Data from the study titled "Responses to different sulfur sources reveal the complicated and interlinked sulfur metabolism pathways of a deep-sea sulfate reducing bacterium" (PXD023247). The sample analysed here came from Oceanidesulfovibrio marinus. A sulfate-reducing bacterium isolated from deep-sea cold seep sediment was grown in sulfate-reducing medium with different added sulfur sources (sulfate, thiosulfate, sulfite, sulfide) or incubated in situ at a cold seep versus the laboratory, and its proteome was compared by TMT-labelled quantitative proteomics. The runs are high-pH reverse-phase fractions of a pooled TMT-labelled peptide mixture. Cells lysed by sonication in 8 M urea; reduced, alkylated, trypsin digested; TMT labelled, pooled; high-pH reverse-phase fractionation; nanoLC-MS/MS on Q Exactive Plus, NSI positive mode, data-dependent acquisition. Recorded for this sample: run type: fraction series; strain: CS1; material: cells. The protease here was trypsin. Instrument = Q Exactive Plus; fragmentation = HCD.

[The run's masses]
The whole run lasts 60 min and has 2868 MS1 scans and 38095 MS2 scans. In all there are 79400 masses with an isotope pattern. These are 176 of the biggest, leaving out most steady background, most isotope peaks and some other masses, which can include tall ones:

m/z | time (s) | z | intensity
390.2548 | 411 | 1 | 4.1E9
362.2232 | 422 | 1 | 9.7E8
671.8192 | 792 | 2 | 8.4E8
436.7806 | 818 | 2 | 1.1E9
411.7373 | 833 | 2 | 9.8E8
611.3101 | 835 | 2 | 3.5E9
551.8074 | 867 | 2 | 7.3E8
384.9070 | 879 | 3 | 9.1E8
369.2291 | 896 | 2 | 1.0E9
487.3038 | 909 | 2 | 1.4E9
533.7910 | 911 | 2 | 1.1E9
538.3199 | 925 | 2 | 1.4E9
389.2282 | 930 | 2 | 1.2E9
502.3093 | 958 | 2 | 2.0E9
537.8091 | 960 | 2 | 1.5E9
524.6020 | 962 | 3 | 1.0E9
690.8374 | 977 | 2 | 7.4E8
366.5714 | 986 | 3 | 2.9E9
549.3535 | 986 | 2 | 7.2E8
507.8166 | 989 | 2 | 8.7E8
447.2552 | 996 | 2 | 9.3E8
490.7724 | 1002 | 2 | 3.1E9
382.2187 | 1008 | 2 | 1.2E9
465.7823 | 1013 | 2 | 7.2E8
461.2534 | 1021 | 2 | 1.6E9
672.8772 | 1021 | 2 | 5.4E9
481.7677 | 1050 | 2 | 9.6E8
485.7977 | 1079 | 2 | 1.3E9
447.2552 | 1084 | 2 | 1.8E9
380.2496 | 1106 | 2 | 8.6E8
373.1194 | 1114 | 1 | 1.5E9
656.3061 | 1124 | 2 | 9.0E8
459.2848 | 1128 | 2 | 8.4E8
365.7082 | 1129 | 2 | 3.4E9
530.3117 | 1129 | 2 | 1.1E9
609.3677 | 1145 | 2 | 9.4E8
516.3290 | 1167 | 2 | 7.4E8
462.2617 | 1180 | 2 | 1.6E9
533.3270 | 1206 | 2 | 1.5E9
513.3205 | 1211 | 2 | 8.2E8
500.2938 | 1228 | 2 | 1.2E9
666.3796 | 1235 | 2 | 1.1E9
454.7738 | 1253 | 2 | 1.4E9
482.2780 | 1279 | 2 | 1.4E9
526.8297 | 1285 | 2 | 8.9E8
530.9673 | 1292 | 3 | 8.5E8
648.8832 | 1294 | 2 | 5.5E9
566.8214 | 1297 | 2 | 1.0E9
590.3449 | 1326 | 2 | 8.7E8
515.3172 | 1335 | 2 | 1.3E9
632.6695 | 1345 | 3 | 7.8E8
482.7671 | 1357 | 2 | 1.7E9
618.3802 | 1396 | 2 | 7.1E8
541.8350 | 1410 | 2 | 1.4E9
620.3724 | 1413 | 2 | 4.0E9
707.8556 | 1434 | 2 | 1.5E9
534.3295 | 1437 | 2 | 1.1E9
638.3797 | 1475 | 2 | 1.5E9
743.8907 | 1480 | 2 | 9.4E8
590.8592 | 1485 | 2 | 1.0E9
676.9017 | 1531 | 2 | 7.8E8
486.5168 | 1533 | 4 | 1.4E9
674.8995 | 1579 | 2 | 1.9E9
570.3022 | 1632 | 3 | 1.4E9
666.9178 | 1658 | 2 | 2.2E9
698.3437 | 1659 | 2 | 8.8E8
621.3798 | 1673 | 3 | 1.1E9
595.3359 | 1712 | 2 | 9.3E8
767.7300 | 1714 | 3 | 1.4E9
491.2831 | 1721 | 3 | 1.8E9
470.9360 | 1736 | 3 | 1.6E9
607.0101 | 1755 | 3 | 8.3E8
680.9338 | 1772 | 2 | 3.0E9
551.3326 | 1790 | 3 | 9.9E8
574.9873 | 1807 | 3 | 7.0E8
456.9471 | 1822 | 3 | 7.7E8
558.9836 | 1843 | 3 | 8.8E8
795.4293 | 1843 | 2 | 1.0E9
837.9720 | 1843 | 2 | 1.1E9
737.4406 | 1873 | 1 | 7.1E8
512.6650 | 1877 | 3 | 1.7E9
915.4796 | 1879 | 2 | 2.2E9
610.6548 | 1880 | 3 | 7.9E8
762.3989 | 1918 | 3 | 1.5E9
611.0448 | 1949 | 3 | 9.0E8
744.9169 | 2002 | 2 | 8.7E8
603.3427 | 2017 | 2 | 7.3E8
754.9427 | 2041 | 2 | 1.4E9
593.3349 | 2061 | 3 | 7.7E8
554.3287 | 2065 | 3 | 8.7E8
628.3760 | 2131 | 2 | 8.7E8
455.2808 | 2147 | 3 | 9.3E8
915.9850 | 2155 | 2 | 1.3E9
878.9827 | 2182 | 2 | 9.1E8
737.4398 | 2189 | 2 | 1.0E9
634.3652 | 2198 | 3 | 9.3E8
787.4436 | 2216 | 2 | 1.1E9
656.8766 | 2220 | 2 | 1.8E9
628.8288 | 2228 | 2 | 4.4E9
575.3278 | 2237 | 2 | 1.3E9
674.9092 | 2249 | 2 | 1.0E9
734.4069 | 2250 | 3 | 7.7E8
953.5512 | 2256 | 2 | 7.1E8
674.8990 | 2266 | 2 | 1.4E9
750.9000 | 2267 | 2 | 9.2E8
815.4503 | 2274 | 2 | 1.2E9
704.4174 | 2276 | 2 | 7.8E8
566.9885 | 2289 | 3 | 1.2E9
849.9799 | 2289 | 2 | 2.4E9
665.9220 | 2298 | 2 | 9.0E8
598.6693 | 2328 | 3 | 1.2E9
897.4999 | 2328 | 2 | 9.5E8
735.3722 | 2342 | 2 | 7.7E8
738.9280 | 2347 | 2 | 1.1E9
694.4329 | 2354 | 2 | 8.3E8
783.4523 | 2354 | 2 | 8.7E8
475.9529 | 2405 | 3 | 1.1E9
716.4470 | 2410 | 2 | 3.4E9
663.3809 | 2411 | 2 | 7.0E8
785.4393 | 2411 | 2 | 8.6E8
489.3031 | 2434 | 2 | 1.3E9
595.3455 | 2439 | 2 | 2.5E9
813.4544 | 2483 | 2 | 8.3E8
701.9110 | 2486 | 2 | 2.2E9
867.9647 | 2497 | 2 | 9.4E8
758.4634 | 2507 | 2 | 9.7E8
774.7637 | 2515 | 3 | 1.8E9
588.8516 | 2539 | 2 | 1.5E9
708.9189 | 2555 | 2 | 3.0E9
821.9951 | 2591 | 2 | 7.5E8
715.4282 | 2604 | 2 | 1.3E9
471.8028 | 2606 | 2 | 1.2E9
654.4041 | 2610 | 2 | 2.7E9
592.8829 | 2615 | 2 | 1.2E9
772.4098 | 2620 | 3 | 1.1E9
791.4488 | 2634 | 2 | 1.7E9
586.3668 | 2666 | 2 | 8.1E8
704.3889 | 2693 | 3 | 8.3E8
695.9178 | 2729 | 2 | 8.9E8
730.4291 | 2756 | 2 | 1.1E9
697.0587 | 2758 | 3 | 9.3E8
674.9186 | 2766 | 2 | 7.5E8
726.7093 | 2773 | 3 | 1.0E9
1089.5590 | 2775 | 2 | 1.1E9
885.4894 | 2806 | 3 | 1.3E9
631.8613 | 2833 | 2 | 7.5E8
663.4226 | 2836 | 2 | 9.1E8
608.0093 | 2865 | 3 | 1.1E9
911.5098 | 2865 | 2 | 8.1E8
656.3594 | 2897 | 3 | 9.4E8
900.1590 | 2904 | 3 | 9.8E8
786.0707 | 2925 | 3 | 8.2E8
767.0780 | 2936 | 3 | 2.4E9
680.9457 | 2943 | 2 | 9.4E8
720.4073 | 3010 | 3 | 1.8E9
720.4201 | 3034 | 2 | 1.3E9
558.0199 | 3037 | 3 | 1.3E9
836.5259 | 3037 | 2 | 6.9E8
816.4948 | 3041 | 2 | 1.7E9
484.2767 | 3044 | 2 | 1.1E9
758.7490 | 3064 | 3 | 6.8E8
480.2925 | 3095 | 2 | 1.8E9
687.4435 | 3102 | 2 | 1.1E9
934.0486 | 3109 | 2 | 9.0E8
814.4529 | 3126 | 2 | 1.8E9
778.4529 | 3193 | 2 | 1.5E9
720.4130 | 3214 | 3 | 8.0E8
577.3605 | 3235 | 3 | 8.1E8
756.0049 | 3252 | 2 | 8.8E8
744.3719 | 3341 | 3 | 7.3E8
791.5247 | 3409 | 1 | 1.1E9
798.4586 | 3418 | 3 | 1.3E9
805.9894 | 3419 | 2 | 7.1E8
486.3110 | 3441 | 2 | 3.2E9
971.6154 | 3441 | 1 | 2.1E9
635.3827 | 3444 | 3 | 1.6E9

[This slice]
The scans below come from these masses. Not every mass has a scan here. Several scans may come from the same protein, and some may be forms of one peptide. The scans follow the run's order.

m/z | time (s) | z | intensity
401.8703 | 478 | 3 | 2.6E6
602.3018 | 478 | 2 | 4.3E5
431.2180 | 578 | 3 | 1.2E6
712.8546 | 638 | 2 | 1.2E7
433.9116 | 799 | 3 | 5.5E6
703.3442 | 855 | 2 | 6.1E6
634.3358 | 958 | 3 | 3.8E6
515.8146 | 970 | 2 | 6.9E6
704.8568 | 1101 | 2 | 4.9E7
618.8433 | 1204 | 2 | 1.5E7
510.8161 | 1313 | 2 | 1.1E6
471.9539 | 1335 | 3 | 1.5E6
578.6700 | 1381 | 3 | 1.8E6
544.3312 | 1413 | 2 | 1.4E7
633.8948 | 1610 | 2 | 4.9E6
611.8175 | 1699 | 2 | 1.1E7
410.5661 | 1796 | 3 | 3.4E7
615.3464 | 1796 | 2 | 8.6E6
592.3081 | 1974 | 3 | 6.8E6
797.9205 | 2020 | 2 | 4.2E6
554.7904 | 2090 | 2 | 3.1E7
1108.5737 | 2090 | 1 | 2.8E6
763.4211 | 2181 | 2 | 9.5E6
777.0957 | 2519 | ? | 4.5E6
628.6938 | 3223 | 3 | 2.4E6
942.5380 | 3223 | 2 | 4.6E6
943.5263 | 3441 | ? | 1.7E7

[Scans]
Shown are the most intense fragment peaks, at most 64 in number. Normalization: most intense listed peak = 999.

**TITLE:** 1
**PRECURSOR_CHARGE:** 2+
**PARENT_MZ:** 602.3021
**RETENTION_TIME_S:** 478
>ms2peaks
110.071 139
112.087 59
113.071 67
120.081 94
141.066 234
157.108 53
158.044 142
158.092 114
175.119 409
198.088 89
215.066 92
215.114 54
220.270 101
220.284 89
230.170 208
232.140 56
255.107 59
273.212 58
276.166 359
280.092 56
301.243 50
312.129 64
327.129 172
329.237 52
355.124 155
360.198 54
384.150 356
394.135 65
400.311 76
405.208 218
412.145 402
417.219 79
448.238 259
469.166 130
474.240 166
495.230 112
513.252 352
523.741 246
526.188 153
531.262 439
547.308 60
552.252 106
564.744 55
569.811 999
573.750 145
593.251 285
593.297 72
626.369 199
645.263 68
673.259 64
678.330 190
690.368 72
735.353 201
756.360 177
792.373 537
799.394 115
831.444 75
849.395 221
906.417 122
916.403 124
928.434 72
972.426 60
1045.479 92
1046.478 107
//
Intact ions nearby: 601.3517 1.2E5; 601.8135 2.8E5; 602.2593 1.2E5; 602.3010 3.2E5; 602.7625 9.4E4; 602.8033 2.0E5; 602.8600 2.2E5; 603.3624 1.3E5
Assigned peaks: y1 +R at 175.119, y2 +T at 276.166, y3 +E at 405.208, y6 +VHD at 756.360, b1 +[+229.1629]-W[+31.9898] at 448.238, b2 +V at 547.308, b4 +HD at 799.394, b5 +E at 928.434, y1-H2O at 157.108, y1-NH3 at 158.092, prec-H2O++ at 593.297, imm(H) at 110.071, imm(R-NH3) at 112.087, cleaved tag at 230.170
Top hit: [+229.1629]-W[+31.9898]VHDETR
Est. probability: 90%
Alternative assignments: nothing close
From: histidine kinase (E8L03_14565, A0ABX6NKB1)

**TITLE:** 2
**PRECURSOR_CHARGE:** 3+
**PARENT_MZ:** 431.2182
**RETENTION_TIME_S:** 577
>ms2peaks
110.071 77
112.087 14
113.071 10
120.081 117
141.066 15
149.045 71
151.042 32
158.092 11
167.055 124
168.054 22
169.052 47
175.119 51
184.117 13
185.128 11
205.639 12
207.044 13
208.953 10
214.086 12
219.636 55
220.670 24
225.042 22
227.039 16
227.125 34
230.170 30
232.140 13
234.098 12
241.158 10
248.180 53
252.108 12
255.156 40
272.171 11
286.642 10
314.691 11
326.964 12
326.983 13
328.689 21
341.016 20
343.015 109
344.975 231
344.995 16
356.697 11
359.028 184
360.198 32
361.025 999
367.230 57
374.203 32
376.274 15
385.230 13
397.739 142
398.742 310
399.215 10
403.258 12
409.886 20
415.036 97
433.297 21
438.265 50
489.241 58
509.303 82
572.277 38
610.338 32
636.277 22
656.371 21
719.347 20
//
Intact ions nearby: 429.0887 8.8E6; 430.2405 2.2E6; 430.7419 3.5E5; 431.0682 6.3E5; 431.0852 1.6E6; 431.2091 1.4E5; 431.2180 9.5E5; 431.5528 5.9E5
Assigned peaks: y1 +R at 175.119, y3 +AN at 360.198, y4 +E at 489.241, y5 +M[+15.9949] at 636.277, b1 +[+229.1629]-H at 367.230, b1++ at 184.117, b2 +A at 438.265, b2++ at 219.636, b3 +A at 509.303, b3++ at 255.156, b4 +F at 656.371, b4++ at 328.689, y1-NH3 at 158.092, y5-CH4SO at 572.277, y6-CH4SO at 719.347, prec-CH4SO+++ at 409.886, imm(H) at 110.071, imm(R-NH3) at 112.087, imm(F) at 120.081, cleaved tag at 230.170
Top hit: [+229.1629]-HAAFM[+15.9949]EANR
Est. probability: 99%
Alternative assignments: nothing close
From: histidine kinase (E8L03_14565, A0ABX6NKB1)

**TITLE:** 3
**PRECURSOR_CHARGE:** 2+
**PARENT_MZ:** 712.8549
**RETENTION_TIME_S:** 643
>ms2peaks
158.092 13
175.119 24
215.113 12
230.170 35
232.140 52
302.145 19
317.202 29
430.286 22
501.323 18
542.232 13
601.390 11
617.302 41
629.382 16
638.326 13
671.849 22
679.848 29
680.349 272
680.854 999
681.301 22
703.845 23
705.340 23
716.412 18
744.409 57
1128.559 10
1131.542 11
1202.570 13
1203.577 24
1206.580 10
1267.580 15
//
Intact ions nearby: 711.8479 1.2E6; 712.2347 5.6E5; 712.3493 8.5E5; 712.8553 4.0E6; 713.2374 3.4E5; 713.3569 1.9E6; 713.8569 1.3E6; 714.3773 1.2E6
Assigned peaks: y1 +R at 175.119, y2 +G at 232.140, y6 at 681.301, b1 +[+229.1629]-S at 317.202, b2 +L at 430.286, b3 +A at 501.323, b4 +Q at 629.382, b5 +D at 744.409, y1-NH3 at 158.092, y2-NH3 at 215.113, y3-NH3 at 302.145, y6-CH4SO at 617.302, a4 at 601.390, a5 at 716.412, prec-CH4SO++ at 680.854, prec-H2O++ at 703.845, cleaved tag at 230.170
Top hit: [+229.1629]-SLAQDM[+15.9949]SQSGR
Est. probability: 99%
Alternative assignments: nothing close
From: histidine kinase (E8L03_14565, A0ABX6NKB1)

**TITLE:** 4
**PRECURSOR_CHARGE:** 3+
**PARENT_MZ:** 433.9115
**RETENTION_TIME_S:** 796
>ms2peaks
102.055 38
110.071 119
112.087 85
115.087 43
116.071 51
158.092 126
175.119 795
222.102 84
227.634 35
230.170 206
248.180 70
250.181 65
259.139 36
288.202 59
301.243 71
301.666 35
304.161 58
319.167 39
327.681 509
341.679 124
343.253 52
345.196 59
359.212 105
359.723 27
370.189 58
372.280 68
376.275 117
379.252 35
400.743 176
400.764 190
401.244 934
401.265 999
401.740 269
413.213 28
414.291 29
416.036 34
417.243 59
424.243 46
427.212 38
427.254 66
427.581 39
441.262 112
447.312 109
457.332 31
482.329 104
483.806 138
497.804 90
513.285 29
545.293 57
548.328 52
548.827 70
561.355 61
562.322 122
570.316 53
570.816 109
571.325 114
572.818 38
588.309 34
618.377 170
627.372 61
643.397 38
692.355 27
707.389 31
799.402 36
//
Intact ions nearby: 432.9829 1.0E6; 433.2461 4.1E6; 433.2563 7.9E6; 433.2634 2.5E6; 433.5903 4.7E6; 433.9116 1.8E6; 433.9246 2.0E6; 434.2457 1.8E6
Assigned peaks: y1 +K[+229.1629] at 376.275, y2 +A at 447.312, y3 +N at 561.355, y4 +G at 618.377, b1 +[+229.1629]-E at 359.212, b2 +W at 545.293, b3++ +H at 341.679, b4++ +G at 370.189, b5++ +N at 427.212, imm(E) at 102.055, imm(H) at 110.071, cleaved tag at 230.170
Top hit: [+229.1629]-EWHGNAK[+229.1629]
Est. probability: 90%
Alternative assignments: nothing close
From: Methyl-accepting transducer domain-containing protein (E8L03_04810, A0ABX6NE01)

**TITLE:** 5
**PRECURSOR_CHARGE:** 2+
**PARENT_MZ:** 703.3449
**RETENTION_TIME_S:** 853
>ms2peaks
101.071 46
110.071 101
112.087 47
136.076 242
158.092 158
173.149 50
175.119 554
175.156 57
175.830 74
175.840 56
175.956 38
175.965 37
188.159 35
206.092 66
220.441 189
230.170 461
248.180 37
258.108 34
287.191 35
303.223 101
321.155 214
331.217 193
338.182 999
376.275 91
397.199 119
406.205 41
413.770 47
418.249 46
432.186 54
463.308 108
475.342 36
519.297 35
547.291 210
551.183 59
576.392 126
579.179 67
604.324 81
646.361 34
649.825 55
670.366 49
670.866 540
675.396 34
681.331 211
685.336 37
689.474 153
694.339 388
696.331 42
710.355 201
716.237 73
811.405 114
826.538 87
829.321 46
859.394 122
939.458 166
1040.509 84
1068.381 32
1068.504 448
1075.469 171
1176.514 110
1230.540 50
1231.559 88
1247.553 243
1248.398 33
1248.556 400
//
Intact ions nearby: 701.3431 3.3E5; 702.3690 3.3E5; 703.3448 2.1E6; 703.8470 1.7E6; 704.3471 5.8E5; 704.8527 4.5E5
Assigned peaks: y1 +R at 175.119, y2 +Y at 338.182, y5 +TQE at 696.331, y6 +Y at 859.394, y8 +SE at 1075.469, b1 +[+229.1629]-T at 331.217, b2 +S at 418.249, b3 +E at 547.291, b4 +Y at 710.355, b5 +T at 811.405, b6 +Q at 939.458, b7 +E at 1068.504, b8 +Y at 1231.559, y1-NH3 at 158.092, y2-NH3 at 321.155, a1 at 303.223, a3 at 519.297, a7 at 1040.509, prec-H2O++ at 694.339, internal-QE at 258.108, imm(Q) at 101.071, imm(R-NH3) at 112.087, imm(Y) at 136.076, cleaved tag at 230.170
Top hit: [+229.1629]-TSEYTQEYR
Est. probability: 99%
Alternative assignments: nothing close
From: histidine kinase (E8L03_14565, A0ABX6NKB1)

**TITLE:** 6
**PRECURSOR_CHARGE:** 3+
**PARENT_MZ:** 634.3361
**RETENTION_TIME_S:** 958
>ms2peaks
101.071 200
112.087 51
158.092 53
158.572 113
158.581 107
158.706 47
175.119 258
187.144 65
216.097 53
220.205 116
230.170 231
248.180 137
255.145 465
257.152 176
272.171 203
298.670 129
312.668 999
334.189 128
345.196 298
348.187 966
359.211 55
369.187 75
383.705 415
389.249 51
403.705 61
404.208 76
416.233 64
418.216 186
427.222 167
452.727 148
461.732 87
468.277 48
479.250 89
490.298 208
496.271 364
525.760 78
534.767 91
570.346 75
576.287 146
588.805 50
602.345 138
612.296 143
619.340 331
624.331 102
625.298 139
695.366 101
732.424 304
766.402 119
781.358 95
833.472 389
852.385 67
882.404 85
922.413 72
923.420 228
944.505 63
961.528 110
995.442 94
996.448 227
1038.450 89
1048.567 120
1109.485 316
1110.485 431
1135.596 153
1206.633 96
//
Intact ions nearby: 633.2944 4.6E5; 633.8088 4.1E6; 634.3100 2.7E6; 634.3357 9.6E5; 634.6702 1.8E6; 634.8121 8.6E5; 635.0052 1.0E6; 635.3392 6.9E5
Assigned peaks: y1 +R at 175.119, y3 +TI at 389.249, y4 +T at 490.298, y5 +E at 619.340, y6 +I at 732.424, y7 +T at 833.472, y8 +Q at 961.528, y9 +S at 1048.567, y10 +S at 1135.596, y11 +A at 1206.633, b1 +[+229.1629]-E at 359.211, b2 +H at 496.271, b3 +Q at 624.331, b3++ at 312.668, b4 +A at 695.366, b4++ at 348.187, b5 +A at 766.402, b5++ at 383.705, b6++ +S at 427.222, b8++ +SQ at 534.767, y1-NH3 at 158.092, y8-NH3 at 944.505, b6-H2O++ at 418.216, b7-H2O++ at 461.732, b8-H2O++ at 525.760, b9-H2O++ at 576.287, a2 at 468.277, internal-SQ at 216.097, imm(Q) at 101.071, imm(R-NH3) at 112.087, cleaved tag at 230.170
Top hit: [+229.1629]-EHQAASSQTIETTIR
Est. probability: 99%
Alternative assignments: nothing close
From: Methyl-accepting transducer domain-containing protein (E8L03_04810, A0ABX6NE01)

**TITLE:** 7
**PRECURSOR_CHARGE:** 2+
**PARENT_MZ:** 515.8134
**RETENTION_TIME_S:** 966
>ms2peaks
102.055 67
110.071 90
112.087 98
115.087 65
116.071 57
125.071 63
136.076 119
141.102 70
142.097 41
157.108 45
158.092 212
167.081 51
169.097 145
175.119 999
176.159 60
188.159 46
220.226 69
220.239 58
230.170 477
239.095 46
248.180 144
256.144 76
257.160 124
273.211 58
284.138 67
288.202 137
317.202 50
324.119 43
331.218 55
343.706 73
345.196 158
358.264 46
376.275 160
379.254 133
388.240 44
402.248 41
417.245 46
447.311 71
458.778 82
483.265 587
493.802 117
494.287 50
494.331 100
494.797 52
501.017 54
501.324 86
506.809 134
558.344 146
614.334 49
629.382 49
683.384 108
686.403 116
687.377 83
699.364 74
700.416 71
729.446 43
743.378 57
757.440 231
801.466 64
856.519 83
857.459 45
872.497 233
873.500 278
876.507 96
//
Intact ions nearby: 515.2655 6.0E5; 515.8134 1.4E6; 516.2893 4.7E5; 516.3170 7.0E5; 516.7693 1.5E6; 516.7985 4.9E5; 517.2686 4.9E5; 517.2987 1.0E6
Assigned peaks: y1 +R at 175.119, y4 +GAV at 402.248, y7 +GLQ at 700.416, b1 +[+229.1629]-T at 331.218, b2 +G at 388.240, b3 +L at 501.324, b4 +Q at 629.382, b5 +G at 686.403, b6 +A at 757.440, y1-H2O at 157.108, y1-NH3 at 158.092, y2-NH3 at 257.160, y7-NH3 at 683.384, a6 at 729.446, prec-H2O++ at 506.809, imm(R-NH3) at 112.087, cleaved tag at 230.170
Top hit: [+229.1629]-TGLQGAVR
Est. probability: 99%
Alternative assignments: nothing close
From: AsmA-like C-terminal domain-containing protein (E8L03_19735, A0ABX6NLC6)

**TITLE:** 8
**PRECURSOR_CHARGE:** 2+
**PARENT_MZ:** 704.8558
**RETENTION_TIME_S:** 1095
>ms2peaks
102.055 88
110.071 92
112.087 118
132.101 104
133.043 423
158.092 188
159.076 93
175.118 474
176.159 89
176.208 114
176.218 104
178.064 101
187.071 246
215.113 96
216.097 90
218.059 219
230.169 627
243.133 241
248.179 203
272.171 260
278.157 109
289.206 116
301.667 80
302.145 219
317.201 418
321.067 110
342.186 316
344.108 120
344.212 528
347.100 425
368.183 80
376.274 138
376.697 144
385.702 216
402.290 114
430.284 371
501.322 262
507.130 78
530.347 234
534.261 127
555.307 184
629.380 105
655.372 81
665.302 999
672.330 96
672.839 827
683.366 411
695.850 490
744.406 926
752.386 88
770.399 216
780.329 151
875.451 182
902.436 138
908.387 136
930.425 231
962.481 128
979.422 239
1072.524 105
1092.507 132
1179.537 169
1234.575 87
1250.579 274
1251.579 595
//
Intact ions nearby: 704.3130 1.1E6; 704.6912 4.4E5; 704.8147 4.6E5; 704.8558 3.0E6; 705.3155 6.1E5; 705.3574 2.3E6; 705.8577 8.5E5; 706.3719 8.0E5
Against scan 3, the neutral mass is about 16.00 Da lighter. Shared peaks include that scan's b1, b2, b3, b4, b5 and y1. Shifted by that mass: that scan's y6 to 665.302.
Assigned peaks: y1 +R at 175.118, y5 at 534.261, y6 +M at 665.302, y7 +D at 780.329, y8 +Q at 908.387, y9 +A at 979.422, y10 +L at 1092.507, b1 +[+229.1629]-S at 317.201, b2 +L at 430.284, b3 +A at 501.322, b4 +Q at 629.380, b5 +D at 744.406, b6 +M at 875.451, b7 +S at 962.481, y1-NH3 at 158.092, y2-NH3 at 215.113, y3-NH3 at 302.145, b8-H2O at 1072.524, a1 at 289.206, a2 at 402.290, prec-H2O++ at 695.850, imm(R-NH3) at 112.087, cleaved tag at 230.169
Top hit: [+229.1629]-SLAQDMSQSGR
Est. probability: 99%
Alternative assignments: nothing close
From: histidine kinase (E8L03_14565, A0ABX6NKB1)
Probable second peptide in the scan: [+229.1629]-NPNQSC[+57.0215]C[+57.0215]GEL/2 at m/z 704.31, with y1 at 132.101, b3 at 555.307, b4 at 683.366, b5 at 770.399, b6 at 930.425

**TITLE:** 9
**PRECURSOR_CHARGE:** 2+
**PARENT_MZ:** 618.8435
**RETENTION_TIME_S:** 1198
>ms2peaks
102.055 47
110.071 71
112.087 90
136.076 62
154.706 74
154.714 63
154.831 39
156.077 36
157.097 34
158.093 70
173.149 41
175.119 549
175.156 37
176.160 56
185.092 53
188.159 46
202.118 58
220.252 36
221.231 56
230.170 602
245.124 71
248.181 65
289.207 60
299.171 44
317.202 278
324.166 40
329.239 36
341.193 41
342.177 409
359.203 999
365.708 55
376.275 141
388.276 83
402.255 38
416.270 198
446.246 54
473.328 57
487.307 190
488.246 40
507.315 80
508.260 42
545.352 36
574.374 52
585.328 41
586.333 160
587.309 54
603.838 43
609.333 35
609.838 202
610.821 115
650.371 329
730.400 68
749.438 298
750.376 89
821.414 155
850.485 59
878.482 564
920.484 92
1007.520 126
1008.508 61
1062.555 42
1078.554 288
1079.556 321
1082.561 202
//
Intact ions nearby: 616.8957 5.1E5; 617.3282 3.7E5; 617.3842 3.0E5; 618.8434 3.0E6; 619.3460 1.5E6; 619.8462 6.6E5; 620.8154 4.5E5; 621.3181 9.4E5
Assigned peaks: y1 +R at 175.119, y3 +PS at 359.203, y4 +E at 488.246, y5 +V at 587.309, y6 +Y at 750.376, y7 +A at 821.414, y8 +V at 920.484, b1 +[+229.1629]-S at 317.202, b2 +V at 416.270, b3 +A at 487.307, b4 +Y at 650.371, b5 +V at 749.438, b6 +E at 878.482, y1-NH3 at 158.093, y2-NH3 at 245.124, y3-H2O at 341.193, y3-NH3 at 342.177, a1 at 289.207, a2 at 388.276, a6 at 850.485, prec-H2O++ at 609.838, internal-PS-CO at 157.097, internal-PS at 185.092, imm(E) at 102.055, imm(R-NH3) at 112.087, imm(Y) at 136.076, cleaved tag at 230.170
Top hit: [+229.1629]-SVAYVEPSR
Est. probability: 99%
Alternative assignments: nothing close
From: Glycine--tRNA ligase alpha subunit (glyQ, A0ABX6ND82)

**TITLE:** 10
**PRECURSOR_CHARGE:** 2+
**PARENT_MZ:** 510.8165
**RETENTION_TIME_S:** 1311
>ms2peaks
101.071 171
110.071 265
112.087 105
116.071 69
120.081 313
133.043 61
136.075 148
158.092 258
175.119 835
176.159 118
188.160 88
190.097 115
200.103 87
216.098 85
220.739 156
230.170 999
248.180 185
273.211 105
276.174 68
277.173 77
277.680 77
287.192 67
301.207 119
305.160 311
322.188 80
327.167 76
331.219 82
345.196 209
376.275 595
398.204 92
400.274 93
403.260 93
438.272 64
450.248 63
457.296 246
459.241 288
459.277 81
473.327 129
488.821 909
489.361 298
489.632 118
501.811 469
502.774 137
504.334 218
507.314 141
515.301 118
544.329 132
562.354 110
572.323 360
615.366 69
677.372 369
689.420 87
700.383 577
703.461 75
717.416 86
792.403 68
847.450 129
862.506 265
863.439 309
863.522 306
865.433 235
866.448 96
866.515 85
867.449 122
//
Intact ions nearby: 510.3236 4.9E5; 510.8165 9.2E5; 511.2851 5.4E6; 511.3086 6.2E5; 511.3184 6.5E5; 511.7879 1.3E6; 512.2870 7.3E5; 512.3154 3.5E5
Assigned peaks: nothing assigned
Top hit: no peptide assigned

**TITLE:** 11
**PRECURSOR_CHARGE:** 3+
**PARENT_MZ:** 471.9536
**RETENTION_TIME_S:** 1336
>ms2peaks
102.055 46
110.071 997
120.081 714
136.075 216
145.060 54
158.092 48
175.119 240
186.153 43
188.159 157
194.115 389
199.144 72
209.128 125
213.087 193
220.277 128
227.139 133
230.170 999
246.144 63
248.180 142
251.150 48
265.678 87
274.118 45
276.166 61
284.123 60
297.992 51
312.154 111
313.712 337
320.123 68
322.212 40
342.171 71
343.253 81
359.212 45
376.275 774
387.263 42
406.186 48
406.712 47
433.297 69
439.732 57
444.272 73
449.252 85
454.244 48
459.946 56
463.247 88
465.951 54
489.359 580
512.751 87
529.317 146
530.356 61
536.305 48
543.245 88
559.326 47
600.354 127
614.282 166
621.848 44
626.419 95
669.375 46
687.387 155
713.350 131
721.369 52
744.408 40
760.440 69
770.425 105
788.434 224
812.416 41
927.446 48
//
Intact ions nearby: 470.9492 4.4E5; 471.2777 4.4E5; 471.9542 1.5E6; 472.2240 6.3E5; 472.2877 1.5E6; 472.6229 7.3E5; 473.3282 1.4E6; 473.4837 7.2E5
Assigned peaks: y1 +K[+229.1629] at 376.275, y2 +L at 489.359, y3 +H at 626.419, y3++ at 313.712, y8++ at 536.305, b1 +[+229.1629]-I at 343.253, b3 +GE at 529.317, b4 +A at 600.354, b5 +S at 687.387, b6 +T at 788.434, b7++ +H at 463.247, b5-H2O at 669.375, b6-H2O at 770.425, b7-H2O++ at 454.244, a6 at 760.440, prec-H2O+++ at 465.951, internal-HL at 251.150, imm(E) at 102.055, imm(H) at 110.071, cleaved tag at 230.170
Top hit: [+229.1629]-IGEASTHLK[+229.1629]
Est. probability: 99%
Alternative assignments: nothing close
From: Methyl-accepting transducer domain-containing protein (E8L03_04810, A0ABX6NE01)

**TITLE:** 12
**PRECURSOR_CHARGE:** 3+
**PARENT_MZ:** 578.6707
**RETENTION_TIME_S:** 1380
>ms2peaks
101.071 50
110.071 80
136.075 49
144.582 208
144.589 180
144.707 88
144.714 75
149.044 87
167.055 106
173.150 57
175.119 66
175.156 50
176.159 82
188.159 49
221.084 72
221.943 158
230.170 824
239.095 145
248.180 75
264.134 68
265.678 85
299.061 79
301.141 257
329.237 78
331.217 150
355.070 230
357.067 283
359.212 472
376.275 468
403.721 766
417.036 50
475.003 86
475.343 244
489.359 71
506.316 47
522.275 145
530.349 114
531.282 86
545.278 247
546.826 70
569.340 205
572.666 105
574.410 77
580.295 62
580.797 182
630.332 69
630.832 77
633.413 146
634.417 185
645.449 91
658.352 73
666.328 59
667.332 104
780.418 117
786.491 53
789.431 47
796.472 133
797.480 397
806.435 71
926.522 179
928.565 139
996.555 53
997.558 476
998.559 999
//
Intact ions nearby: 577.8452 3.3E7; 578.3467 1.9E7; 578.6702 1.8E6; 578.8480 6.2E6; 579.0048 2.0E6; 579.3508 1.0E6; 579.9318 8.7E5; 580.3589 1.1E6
Assigned peaks: y1 +K[+229.1629] at 376.275, y2 +V at 475.343, y3 +V at 574.410, y4 +A at 645.449, y7 +GPE at 928.565, b5 at 806.435, b5++ at 403.721, b8++ +GPE at 545.278, b9++ +A at 580.797, b10++ +V at 630.332, prec-H2O+++ at 572.666, imm(Y) at 136.075, cleaved tag at 230.170, b10++ isotope at 630.832
Top hit: [+229.1629]-RYAADGPEAVVK[+229.1629]
Est. probability: 90%
Alternative assignments: nothing close
From: histidine kinase (E8L03_14565, A0ABX6NKB1)

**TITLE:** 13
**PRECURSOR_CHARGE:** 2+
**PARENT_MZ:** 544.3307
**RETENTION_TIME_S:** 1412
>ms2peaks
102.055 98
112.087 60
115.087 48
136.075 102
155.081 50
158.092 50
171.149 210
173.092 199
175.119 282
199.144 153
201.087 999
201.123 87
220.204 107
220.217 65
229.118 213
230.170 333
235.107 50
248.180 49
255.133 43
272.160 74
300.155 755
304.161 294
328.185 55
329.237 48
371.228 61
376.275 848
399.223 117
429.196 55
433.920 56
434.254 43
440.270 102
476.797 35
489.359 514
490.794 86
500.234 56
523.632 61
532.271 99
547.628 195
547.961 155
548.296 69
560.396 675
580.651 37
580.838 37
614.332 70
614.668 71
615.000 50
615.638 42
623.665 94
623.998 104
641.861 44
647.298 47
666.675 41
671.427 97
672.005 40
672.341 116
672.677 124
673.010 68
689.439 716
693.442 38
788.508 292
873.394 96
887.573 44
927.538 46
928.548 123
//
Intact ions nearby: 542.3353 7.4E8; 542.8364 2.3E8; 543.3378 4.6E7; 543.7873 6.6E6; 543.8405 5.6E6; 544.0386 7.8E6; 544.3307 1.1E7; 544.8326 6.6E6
Assigned peaks: y1 +K[+229.1629] at 376.275, y2 +I at 489.359, y3 +A at 560.396, y4 +E at 689.439, y5 +V at 788.508, y6 +V at 887.573, b2 +AE at 201.087, b3 +V at 300.155, b4 +V at 399.223, y4-H2O at 671.427, a2 at 173.092, a3 at 272.160, a4 at 371.228, internal-VV-CO at 171.149, internal-VV at 199.144, internal-EV-CO at 201.123, internal-EV at 229.118, internal-EVV at 328.185, imm(E) at 102.055, cleaved tag at 230.170
Top hit: AEVVEAIK[+229.1629]
Est. probability: 99%
Alternative assignments: nothing close
From: Large ribosomal subunit protein uL10 (rplJ, A0ABX6NLF8)

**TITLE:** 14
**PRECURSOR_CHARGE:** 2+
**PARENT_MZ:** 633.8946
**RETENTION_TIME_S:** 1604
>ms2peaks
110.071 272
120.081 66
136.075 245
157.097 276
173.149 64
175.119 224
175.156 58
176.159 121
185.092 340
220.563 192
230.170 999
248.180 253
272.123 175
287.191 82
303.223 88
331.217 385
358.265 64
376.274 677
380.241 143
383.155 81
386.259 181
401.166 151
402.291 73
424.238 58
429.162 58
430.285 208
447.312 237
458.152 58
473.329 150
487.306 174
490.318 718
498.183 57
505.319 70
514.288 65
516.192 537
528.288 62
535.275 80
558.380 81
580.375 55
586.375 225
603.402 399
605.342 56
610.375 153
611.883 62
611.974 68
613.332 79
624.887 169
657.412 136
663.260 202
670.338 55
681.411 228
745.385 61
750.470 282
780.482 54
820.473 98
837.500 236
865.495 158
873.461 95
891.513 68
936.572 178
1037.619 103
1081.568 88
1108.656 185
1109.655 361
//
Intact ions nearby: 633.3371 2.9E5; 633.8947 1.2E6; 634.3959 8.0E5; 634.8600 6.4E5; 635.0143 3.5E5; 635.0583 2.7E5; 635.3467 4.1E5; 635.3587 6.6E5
Assigned peaks: y1 +K[+229.1629] at 376.274, y2 +A at 447.312, y3 +Y at 610.375, y4 +A at 681.411, y5 +V at 780.482, y6 +G at 837.500, y7 +V at 936.572, b1 +[+229.1629]-T at 331.217, b2 +V at 430.285, b3 +G at 487.306, b4 +V at 586.375, b5 +A at 657.412, b6 +Y at 820.473, b7 +A at 891.513, y1-H2O at 358.265, a1 at 303.223, a2 at 402.291, a4 at 558.380, prec-H2O++ at 624.887, imm(Y) at 136.075, cleaved tag at 230.170
Top hit: [+229.1629]-TVGVAYAK[+229.1629]
Est. probability: 99%
Alternative assignments: nothing close
From: HlyC/CorC family transporter (E8L03_05680, A0ABX6NCX0)

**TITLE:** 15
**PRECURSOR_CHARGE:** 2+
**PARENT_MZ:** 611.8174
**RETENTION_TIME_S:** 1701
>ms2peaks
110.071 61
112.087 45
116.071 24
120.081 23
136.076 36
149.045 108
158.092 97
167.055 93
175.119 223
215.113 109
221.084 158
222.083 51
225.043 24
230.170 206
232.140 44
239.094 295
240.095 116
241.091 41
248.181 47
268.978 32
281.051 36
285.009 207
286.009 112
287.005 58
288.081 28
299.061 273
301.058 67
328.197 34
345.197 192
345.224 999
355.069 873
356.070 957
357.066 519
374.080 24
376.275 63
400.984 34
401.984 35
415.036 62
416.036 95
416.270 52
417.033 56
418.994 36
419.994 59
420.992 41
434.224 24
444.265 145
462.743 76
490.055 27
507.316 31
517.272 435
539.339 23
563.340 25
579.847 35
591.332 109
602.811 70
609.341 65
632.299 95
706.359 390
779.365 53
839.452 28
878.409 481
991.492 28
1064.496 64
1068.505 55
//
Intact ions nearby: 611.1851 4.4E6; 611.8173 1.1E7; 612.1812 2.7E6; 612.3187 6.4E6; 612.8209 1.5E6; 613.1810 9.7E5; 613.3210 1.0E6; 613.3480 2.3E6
Assigned peaks: y1 +R at 175.119, y2 +G at 232.140, y3 +I at 345.224, y5 +GD at 517.272, y6 +N[+0.9840] at 632.299, y7 +F at 779.365, b1 +[+229.1629]-D at 345.197, b2 +V at 444.265, b3 +F at 591.332, b4 +N[+0.9840] at 706.359, b6 +GD at 878.409, b7 +I at 991.492, y1-NH3 at 158.092, y2-NH3 at 215.113, y3-NH3 at 328.197, a2 at 416.270, a3 at 563.340, prec-H2O++ at 602.811, internal-N[+0.9840]GD at 288.081, imm(R-NH3) at 112.087, imm(F) at 120.081, cleaved tag at 230.170
Top hit: [+229.1629]-DVFN[+0.9840]GDIGR
Est. probability: 99%
Alternative assignments: nothing close
From: ATP-dependent RecD-like DNA helicase (DQK91_14530, A0A6P1ZDU4)

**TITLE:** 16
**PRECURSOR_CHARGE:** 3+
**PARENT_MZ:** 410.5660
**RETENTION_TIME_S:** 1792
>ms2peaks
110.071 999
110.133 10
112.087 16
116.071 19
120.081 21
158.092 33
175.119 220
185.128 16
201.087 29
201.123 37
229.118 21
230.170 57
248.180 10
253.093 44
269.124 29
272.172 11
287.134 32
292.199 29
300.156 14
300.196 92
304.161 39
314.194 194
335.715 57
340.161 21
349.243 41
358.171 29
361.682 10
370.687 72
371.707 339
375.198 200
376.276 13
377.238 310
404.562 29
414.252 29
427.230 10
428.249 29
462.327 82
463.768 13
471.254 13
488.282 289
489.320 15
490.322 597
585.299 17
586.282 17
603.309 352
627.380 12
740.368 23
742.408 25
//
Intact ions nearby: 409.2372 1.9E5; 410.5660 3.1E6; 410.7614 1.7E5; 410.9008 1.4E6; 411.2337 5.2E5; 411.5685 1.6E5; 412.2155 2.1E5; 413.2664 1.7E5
Assigned peaks: y1 +R at 175.119, y2 +E at 304.161, y3 +A at 375.198, y4 +L at 488.282, y5 +D at 603.309, y6 +H at 740.368, y6++ at 370.687, y7++ +L at 427.230, b1 +[+229.1629]-F at 377.238, b2 +L at 490.322, b3 +H at 627.380, b3++ at 314.194, b4 +D at 742.408, b4++ at 371.707, b5++ +L at 428.249, b6++ +A at 463.768, y1-NH3 at 158.092, y2-NH3 at 287.134, y3-NH3 at 358.171, y4-NH3 at 471.254, y5-H2O at 585.299, y5-NH3 at 586.282, y6-H2O++ at 361.682, a1 at 349.243, a2 at 462.327, prec-H2O+++ at 404.562, internal-LA at 185.128, internal-AE at 201.087, internal-DL-CO at 201.123, internal-DL at 229.118, internal-HD at 253.093, internal-DLA at 300.156, imm(H) at 110.071, imm(R-NH3) at 112.087, imm(F) at 120.081, cleaved tag at 230.170
Top hit: [+229.1629]-FLHDLAER
Est. probability: 99%
Alternative assignments: nothing close
From: Glycosyltransferase family 1 protein (E8L03_01320, A0ABX6NC37)

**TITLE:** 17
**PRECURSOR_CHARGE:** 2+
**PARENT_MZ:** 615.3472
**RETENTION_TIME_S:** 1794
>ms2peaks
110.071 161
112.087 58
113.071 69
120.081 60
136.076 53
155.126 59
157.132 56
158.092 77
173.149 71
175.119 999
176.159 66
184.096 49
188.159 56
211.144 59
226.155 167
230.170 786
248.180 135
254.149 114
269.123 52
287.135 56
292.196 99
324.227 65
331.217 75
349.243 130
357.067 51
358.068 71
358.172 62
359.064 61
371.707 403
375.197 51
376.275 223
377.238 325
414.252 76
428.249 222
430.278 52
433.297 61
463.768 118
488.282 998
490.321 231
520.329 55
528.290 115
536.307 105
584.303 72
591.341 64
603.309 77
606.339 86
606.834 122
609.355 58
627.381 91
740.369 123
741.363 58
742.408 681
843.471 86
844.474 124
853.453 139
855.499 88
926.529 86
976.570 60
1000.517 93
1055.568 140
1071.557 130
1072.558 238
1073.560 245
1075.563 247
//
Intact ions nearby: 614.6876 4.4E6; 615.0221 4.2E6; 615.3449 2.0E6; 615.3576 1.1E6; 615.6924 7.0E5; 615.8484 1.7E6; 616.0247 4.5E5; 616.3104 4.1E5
Same neutral mass as scan 16, in a different charge state and at about the same time. Shared peaks include scan 16's b4++, b5++, b6++, y1, y3, y4, y5 and y6.
Assigned peaks: y1 +R at 175.119, y3 +AE at 375.197, y4 +L at 488.282, y5 +D at 603.309, y6 +H at 740.369, y7 +L at 853.453, b1 +[+229.1629]-F at 377.238, b2 +L at 490.321, b3 +H at 627.381, b4 +D at 742.408, b4++ at 371.707, b5 +L at 855.499, b5++ at 428.249, b6 +A at 926.529, b6++ at 463.768, b7 +E at 1055.568, b7++ at 528.290, y1-NH3 at 158.092, y2-NH3 at 287.135, y3-NH3 at 358.172, a1 at 349.243, prec-H2O++ at 606.339, prec-NH3++ at 606.834, imm(H) at 110.071, imm(R-NH3) at 112.087, imm(F) at 120.081, cleaved tag at 230.170
Top hit: [+229.1629]-FLHDLAER
Est. probability: 99%
Alternative assignments: nothing close
From: Glycosyltransferase family 1 protein (E8L03_01320, A0ABX6NC37)

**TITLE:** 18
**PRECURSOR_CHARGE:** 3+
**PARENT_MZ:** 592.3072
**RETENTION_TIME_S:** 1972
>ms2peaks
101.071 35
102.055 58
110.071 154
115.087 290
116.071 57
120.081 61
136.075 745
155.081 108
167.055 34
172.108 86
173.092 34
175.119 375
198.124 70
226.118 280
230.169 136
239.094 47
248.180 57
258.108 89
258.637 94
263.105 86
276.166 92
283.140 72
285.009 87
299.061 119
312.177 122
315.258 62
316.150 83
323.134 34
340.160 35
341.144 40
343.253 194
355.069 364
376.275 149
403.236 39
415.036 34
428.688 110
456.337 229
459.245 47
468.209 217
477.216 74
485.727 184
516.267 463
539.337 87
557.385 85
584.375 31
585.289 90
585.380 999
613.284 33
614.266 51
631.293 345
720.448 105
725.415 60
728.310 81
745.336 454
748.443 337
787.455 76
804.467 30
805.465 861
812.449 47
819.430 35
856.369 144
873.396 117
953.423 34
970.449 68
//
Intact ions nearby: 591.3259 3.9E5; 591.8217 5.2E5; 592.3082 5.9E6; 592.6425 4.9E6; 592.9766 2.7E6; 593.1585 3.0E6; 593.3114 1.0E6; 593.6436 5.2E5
Assigned peaks: y1 +R at 175.119, y2 +H at 312.177, y3 +F at 459.245, y4 +G at 516.267, y4++ at 258.637, y5 +N[+0.9840] at 631.293, y5++ at 316.150, y6 +N at 745.336, y7 +Q at 873.396, y8 +P at 970.449, y8++ at 485.727, b1 +[+229.1629]-L at 343.253, b2 +L at 456.337, b3 +E at 585.380, b4 +Y at 748.443, b5 +G at 805.465, y5-NH3 at 614.266, y6-NH3 at 728.310, y7-NH3 at 856.369, y7-NH3++ at 428.688, y8-NH3 at 953.423, y8-NH3++ at 477.216, b5-H2O at 787.455, a1 at 315.258, a3 at 557.385, a4 at 720.448, internal-GP at 155.081, internal-PQ-CO at 198.124, internal-PQ at 226.118, internal-GPQ at 283.140, internal-PQN at 340.160, imm(Q) at 101.071, imm(E) at 102.055, imm(H) at 110.071, imm(F) at 120.081, imm(Y) at 136.075, cleaved tag at 230.169
Top hit: [+229.1629]-LLEYGPQNN[+0.9840]GFHR
Est. probability: 99%
Alternative assignments: nothing close
From: ATP-dependent RecD-like DNA helicase (DQK91_14530, A0A6P1ZDU4)

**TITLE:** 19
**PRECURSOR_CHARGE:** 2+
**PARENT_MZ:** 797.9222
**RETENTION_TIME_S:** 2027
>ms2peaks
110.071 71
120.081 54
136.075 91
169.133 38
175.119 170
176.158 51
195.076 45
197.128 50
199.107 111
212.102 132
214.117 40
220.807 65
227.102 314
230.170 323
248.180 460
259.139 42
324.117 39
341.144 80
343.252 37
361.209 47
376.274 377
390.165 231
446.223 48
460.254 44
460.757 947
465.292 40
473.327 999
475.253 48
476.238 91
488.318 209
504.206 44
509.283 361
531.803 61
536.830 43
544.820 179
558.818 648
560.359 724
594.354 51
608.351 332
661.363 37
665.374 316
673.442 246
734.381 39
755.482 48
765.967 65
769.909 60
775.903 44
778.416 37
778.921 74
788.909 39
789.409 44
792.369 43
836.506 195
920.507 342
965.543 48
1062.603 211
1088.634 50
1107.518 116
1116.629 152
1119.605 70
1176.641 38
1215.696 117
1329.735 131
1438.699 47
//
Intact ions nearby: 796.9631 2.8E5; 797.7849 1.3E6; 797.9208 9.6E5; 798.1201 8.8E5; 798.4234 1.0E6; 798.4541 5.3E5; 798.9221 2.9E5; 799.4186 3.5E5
Assigned peaks: y1 +R at 175.119, y4 +IVT at 488.318, y10 at 1119.605, b1 +[+229.1629]-M at 361.209, b2 +D at 476.238, b5 +TSQ at 792.369, b8 +VTD at 1107.518, y2-NH3 at 259.139, prec-H2O++ at 788.909, prec-NH3++ at 789.409, cleaved tag at 230.170
Top hit: [+229.1629]-MDTSQVTDIVTR
Est. probability: 55%
Alternative assignments: nothing close
From: Methyl-accepting transducer domain-containing protein (E8L03_04810, A0ABX6NE01), if the peptide is right

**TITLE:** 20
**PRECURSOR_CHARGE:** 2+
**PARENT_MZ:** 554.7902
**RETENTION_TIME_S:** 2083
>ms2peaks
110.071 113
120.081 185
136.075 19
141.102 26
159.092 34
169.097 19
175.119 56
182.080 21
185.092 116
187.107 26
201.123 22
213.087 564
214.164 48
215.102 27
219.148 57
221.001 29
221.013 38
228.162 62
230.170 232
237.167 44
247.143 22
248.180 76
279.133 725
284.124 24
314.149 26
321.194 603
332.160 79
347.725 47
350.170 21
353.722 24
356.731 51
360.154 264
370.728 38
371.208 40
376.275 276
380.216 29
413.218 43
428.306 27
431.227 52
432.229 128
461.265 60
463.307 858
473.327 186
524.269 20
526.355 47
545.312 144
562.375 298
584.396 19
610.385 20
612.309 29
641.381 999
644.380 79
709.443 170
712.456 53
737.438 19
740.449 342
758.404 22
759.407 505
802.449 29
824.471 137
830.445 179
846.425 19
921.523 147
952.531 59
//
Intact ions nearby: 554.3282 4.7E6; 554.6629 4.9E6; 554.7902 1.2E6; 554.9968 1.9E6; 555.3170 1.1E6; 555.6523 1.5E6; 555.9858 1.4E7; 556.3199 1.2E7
Assigned peaks: y1 +Y at 182.080, y2 +P at 279.133, y3 +A at 350.170, b2 +[+229.1629]-SD at 432.229, b3 +L at 545.312, b4 +V at 644.380, b5 +D at 759.407, b6 +A at 830.445, y3-H2O at 332.160, a6 at 802.449, internal-DAP at 284.124, imm(Y) at 136.075, cleaved tag at 230.170
Top hit: [+229.1629]-SDLVDAPY
Est. probability: 99%
Alternative assignments: nothing close
From: Flavin reductase family protein (DQK91_03870, A0A6P1ZL31)

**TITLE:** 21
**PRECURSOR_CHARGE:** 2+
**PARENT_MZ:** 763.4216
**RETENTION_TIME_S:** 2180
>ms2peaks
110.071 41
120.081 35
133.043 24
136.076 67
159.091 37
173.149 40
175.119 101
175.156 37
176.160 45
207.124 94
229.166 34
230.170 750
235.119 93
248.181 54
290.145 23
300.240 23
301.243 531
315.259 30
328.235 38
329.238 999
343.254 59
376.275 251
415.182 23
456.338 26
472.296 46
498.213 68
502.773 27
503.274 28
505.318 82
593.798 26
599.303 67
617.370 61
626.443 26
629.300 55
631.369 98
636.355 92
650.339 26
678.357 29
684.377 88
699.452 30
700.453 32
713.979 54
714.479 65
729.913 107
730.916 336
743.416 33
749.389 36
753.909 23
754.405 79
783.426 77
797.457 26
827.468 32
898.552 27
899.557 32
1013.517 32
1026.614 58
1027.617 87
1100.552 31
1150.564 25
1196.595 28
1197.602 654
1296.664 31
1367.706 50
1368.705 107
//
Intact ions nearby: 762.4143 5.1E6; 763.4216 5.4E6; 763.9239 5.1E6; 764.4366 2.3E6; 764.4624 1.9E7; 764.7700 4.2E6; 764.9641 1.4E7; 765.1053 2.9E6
Assigned peaks: y1 +K[+229.1629] at 376.275, y2 +E at 505.318, y3 +M at 636.355, y4 +F at 783.426, y6 +TE at 1013.517, y7 +S at 1100.552, y8 +P at 1197.602, y8++ at 599.303, b1 +[+229.1629]-V at 329.238, b5 at 743.416, b8 +FME at 1150.564, a1 at 301.243, internal-PSTE at 415.182, imm(F) at 120.081, cleaved tag at 230.170
Top hit: [+229.1629]-VPSTEFMEK[+229.1629]
Est. probability: 99%
Alternative assignments: nothing close
From: Flavin reductase family protein (DQK91_03870, A0A6P1ZL31)

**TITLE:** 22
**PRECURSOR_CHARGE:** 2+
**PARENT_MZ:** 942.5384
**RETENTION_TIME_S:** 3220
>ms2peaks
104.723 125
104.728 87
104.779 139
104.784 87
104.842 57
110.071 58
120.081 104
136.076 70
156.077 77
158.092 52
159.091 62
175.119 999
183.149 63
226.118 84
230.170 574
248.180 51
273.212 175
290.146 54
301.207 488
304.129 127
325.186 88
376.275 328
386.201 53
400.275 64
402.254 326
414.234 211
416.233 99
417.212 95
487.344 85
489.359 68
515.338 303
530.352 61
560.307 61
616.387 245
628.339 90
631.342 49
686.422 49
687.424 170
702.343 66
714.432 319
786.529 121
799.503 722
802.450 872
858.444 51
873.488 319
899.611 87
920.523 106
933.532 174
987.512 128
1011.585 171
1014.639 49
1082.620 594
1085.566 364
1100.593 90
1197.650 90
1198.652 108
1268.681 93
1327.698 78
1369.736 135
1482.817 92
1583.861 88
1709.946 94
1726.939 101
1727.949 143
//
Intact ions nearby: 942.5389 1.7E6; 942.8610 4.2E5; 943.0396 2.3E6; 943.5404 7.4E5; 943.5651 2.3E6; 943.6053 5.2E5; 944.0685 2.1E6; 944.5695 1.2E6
Assigned peaks: y1 +R at 175.119, y2 +D at 290.146, y6 at 686.422, y7 +I at 799.503, y9 +PD at 1011.585, y10 +A at 1082.620, y11 +D at 1197.650, y12 +A at 1268.681, y13 +T at 1369.736, y14 +L at 1482.817, y15 +T at 1583.861, b1 +[+229.1629]-A at 301.207, b2 +T at 402.254, b3 +L at 515.338, b4 +T at 616.387, b5 +A at 687.424, b6 +D at 802.450, b7 +A at 873.488, b9 +PD at 1085.566, b10 +I at 1198.652, b15 at 1709.946, y1-NH3 at 158.092, y3-NH3 at 386.201, a1 at 273.212, a3 at 487.344, prec-H2O++ at 933.532, cleaved tag at 230.170
Top hit: [+229.1629]-ATLTADAPDIGLLLDR
Est. probability: 99%
Alternative assignments: nothing close
From: AsmA-like C-terminal domain-containing protein (E8L03_19735, A0ABX6NLC6)
Probable second peptide in the scan: [+229.1629]-ELDDGVVEIQPINVNFVPSGPK[+229.1629]/3 at m/z 942.19, with y1 at 376.275, y3 at 530.352, y5 at 714.432, b6 at 858.444, b10 at 1327.698

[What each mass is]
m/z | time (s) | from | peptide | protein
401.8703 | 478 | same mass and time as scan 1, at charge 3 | [+229.1629]-W[+31.9898]VHDETR | histidine kinase (A0ABX6NKB1)
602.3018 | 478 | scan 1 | [+229.1629]-W[+31.9898]VHDETR | histidine kinase (A0ABX6NKB1)
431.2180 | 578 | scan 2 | [+229.1629]-HAAFM[+15.9949]EANR | histidine kinase (A0ABX6NKB1)
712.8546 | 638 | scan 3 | [+229.1629]-SLAQDM[+15.9949]SQSGR | histidine kinase (A0ABX6NKB1)
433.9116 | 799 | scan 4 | [+229.1629]-EWHGNAK[+229.1629] | Methyl-accepting transducer domain-containing protein (A0ABX6NE01)
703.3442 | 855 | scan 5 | [+229.1629]-TSEYTQEYR | histidine kinase (A0ABX6NKB1)
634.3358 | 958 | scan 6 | [+229.1629]-EHQAASSQTIETTIR | Methyl-accepting transducer domain-containing protein (A0ABX6NE01)
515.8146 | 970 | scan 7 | [+229.1629]-TGLQGAVR | AsmA-like C-terminal domain-containing protein (A0ABX6NLC6)
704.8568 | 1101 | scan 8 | [+229.1629]-SLAQDMSQSGR | histidine kinase (A0ABX6NKB1)
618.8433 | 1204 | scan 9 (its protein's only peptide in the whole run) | [+229.1629]-SVAYVEPSR | glyQ (rests on one peptide)
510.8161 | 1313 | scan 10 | unassigned | -
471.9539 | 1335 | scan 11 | [+229.1629]-IGEASTHLK[+229.1629] | Methyl-accepting transducer domain-containing protein (A0ABX6NE01)
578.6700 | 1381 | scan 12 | [+229.1629]-RYAADGPEAVVK[+229.1629] | histidine kinase (A0ABX6NKB1)
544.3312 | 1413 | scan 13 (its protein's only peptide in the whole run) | AEVVEAIK[+229.1629] | rplJ (rests on one peptide)
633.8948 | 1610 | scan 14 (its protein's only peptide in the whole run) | [+229.1629]-TVGVAYAK[+229.1629] | HlyC/CorC family transporter (A0ABX6NCX0) (rests on one peptide)
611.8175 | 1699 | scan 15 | [+229.1629]-DVFN[+0.9840]GDIGR | ATP-dependent RecD-like DNA helicase (A0A6P1ZDU4)
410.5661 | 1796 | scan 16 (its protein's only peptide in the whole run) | [+229.1629]-FLHDLAER | Glycosyltransferase family 1 protein (A0ABX6NC37) (rests on one peptide)
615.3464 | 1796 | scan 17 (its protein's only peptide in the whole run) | [+229.1629]-FLHDLAER | Glycosyltransferase family 1 protein (A0ABX6NC37) (rests on one peptide)
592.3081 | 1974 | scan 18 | [+229.1629]-LLEYGPQNN[+0.9840]GFHR | ATP-dependent RecD-like DNA helicase (A0A6P1ZDU4)
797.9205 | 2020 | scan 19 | [+229.1629]-MDTSQVTDIVTR (uncertain) | Methyl-accepting transducer domain-containing protein (A0ABX6NE01), if the peptide is right
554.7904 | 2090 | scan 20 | [+229.1629]-SDLVDAPY | Flavin reductase family protein (A0A6P1ZL31)
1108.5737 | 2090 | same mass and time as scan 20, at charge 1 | [+229.1629]-SDLVDAPY | Flavin reductase family protein (A0A6P1ZL31)
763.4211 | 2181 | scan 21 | [+229.1629]-VPSTEFMEK[+229.1629] | Flavin reductase family protein (A0A6P1ZL31)
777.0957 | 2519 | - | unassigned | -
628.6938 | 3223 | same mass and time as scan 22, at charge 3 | [+229.1629]-ATLTADAPDIGLLLDR | AsmA-like C-terminal domain-containing protein (A0ABX6NLC6)
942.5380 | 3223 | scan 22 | [+229.1629]-ATLTADAPDIGLLLDR | AsmA-like C-terminal domain-containing protein (A0ABX6NLC6)
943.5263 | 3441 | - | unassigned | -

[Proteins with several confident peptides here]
- Scans 1, 2, 3, 5, 8 and 12: 5 peptides of histidine kinase (E8L03_14565, A0ABX6NKB1). These scans cover residues 324-332, 342-348, 561-569, 721-731 and 828-839 of its 872 residues.
- Scans 4, 6 and 11: 3 peptides of Methyl-accepting transducer domain-containing protein (E8L03_04810, A0ABX6NE01). These scans cover residues 195-209, 275-281 and 449-457 of its 606 residues. Scan 19 may belong here too.
- Scans 7 and 22: 2 peptides of AsmA-like C-terminal domain-containing protein (E8L03_19735, A0ABX6NLC6). These scans cover residues 284-291 and 335-350 of its 1093 residues.
- Scans 15 and 18: 2 peptides of ATP-dependent RecD-like DNA helicase (DQK91_14530, A0A6P1ZDU4). These scans cover residues 417-429 and 625-633 of its 746 residues.
- Scans 20 and 21: 2 peptides of Flavin reductase family protein (DQK91_03870, A0A6P1ZL31). These scans cover residues 69-77 and 102-109 of its 191 residues.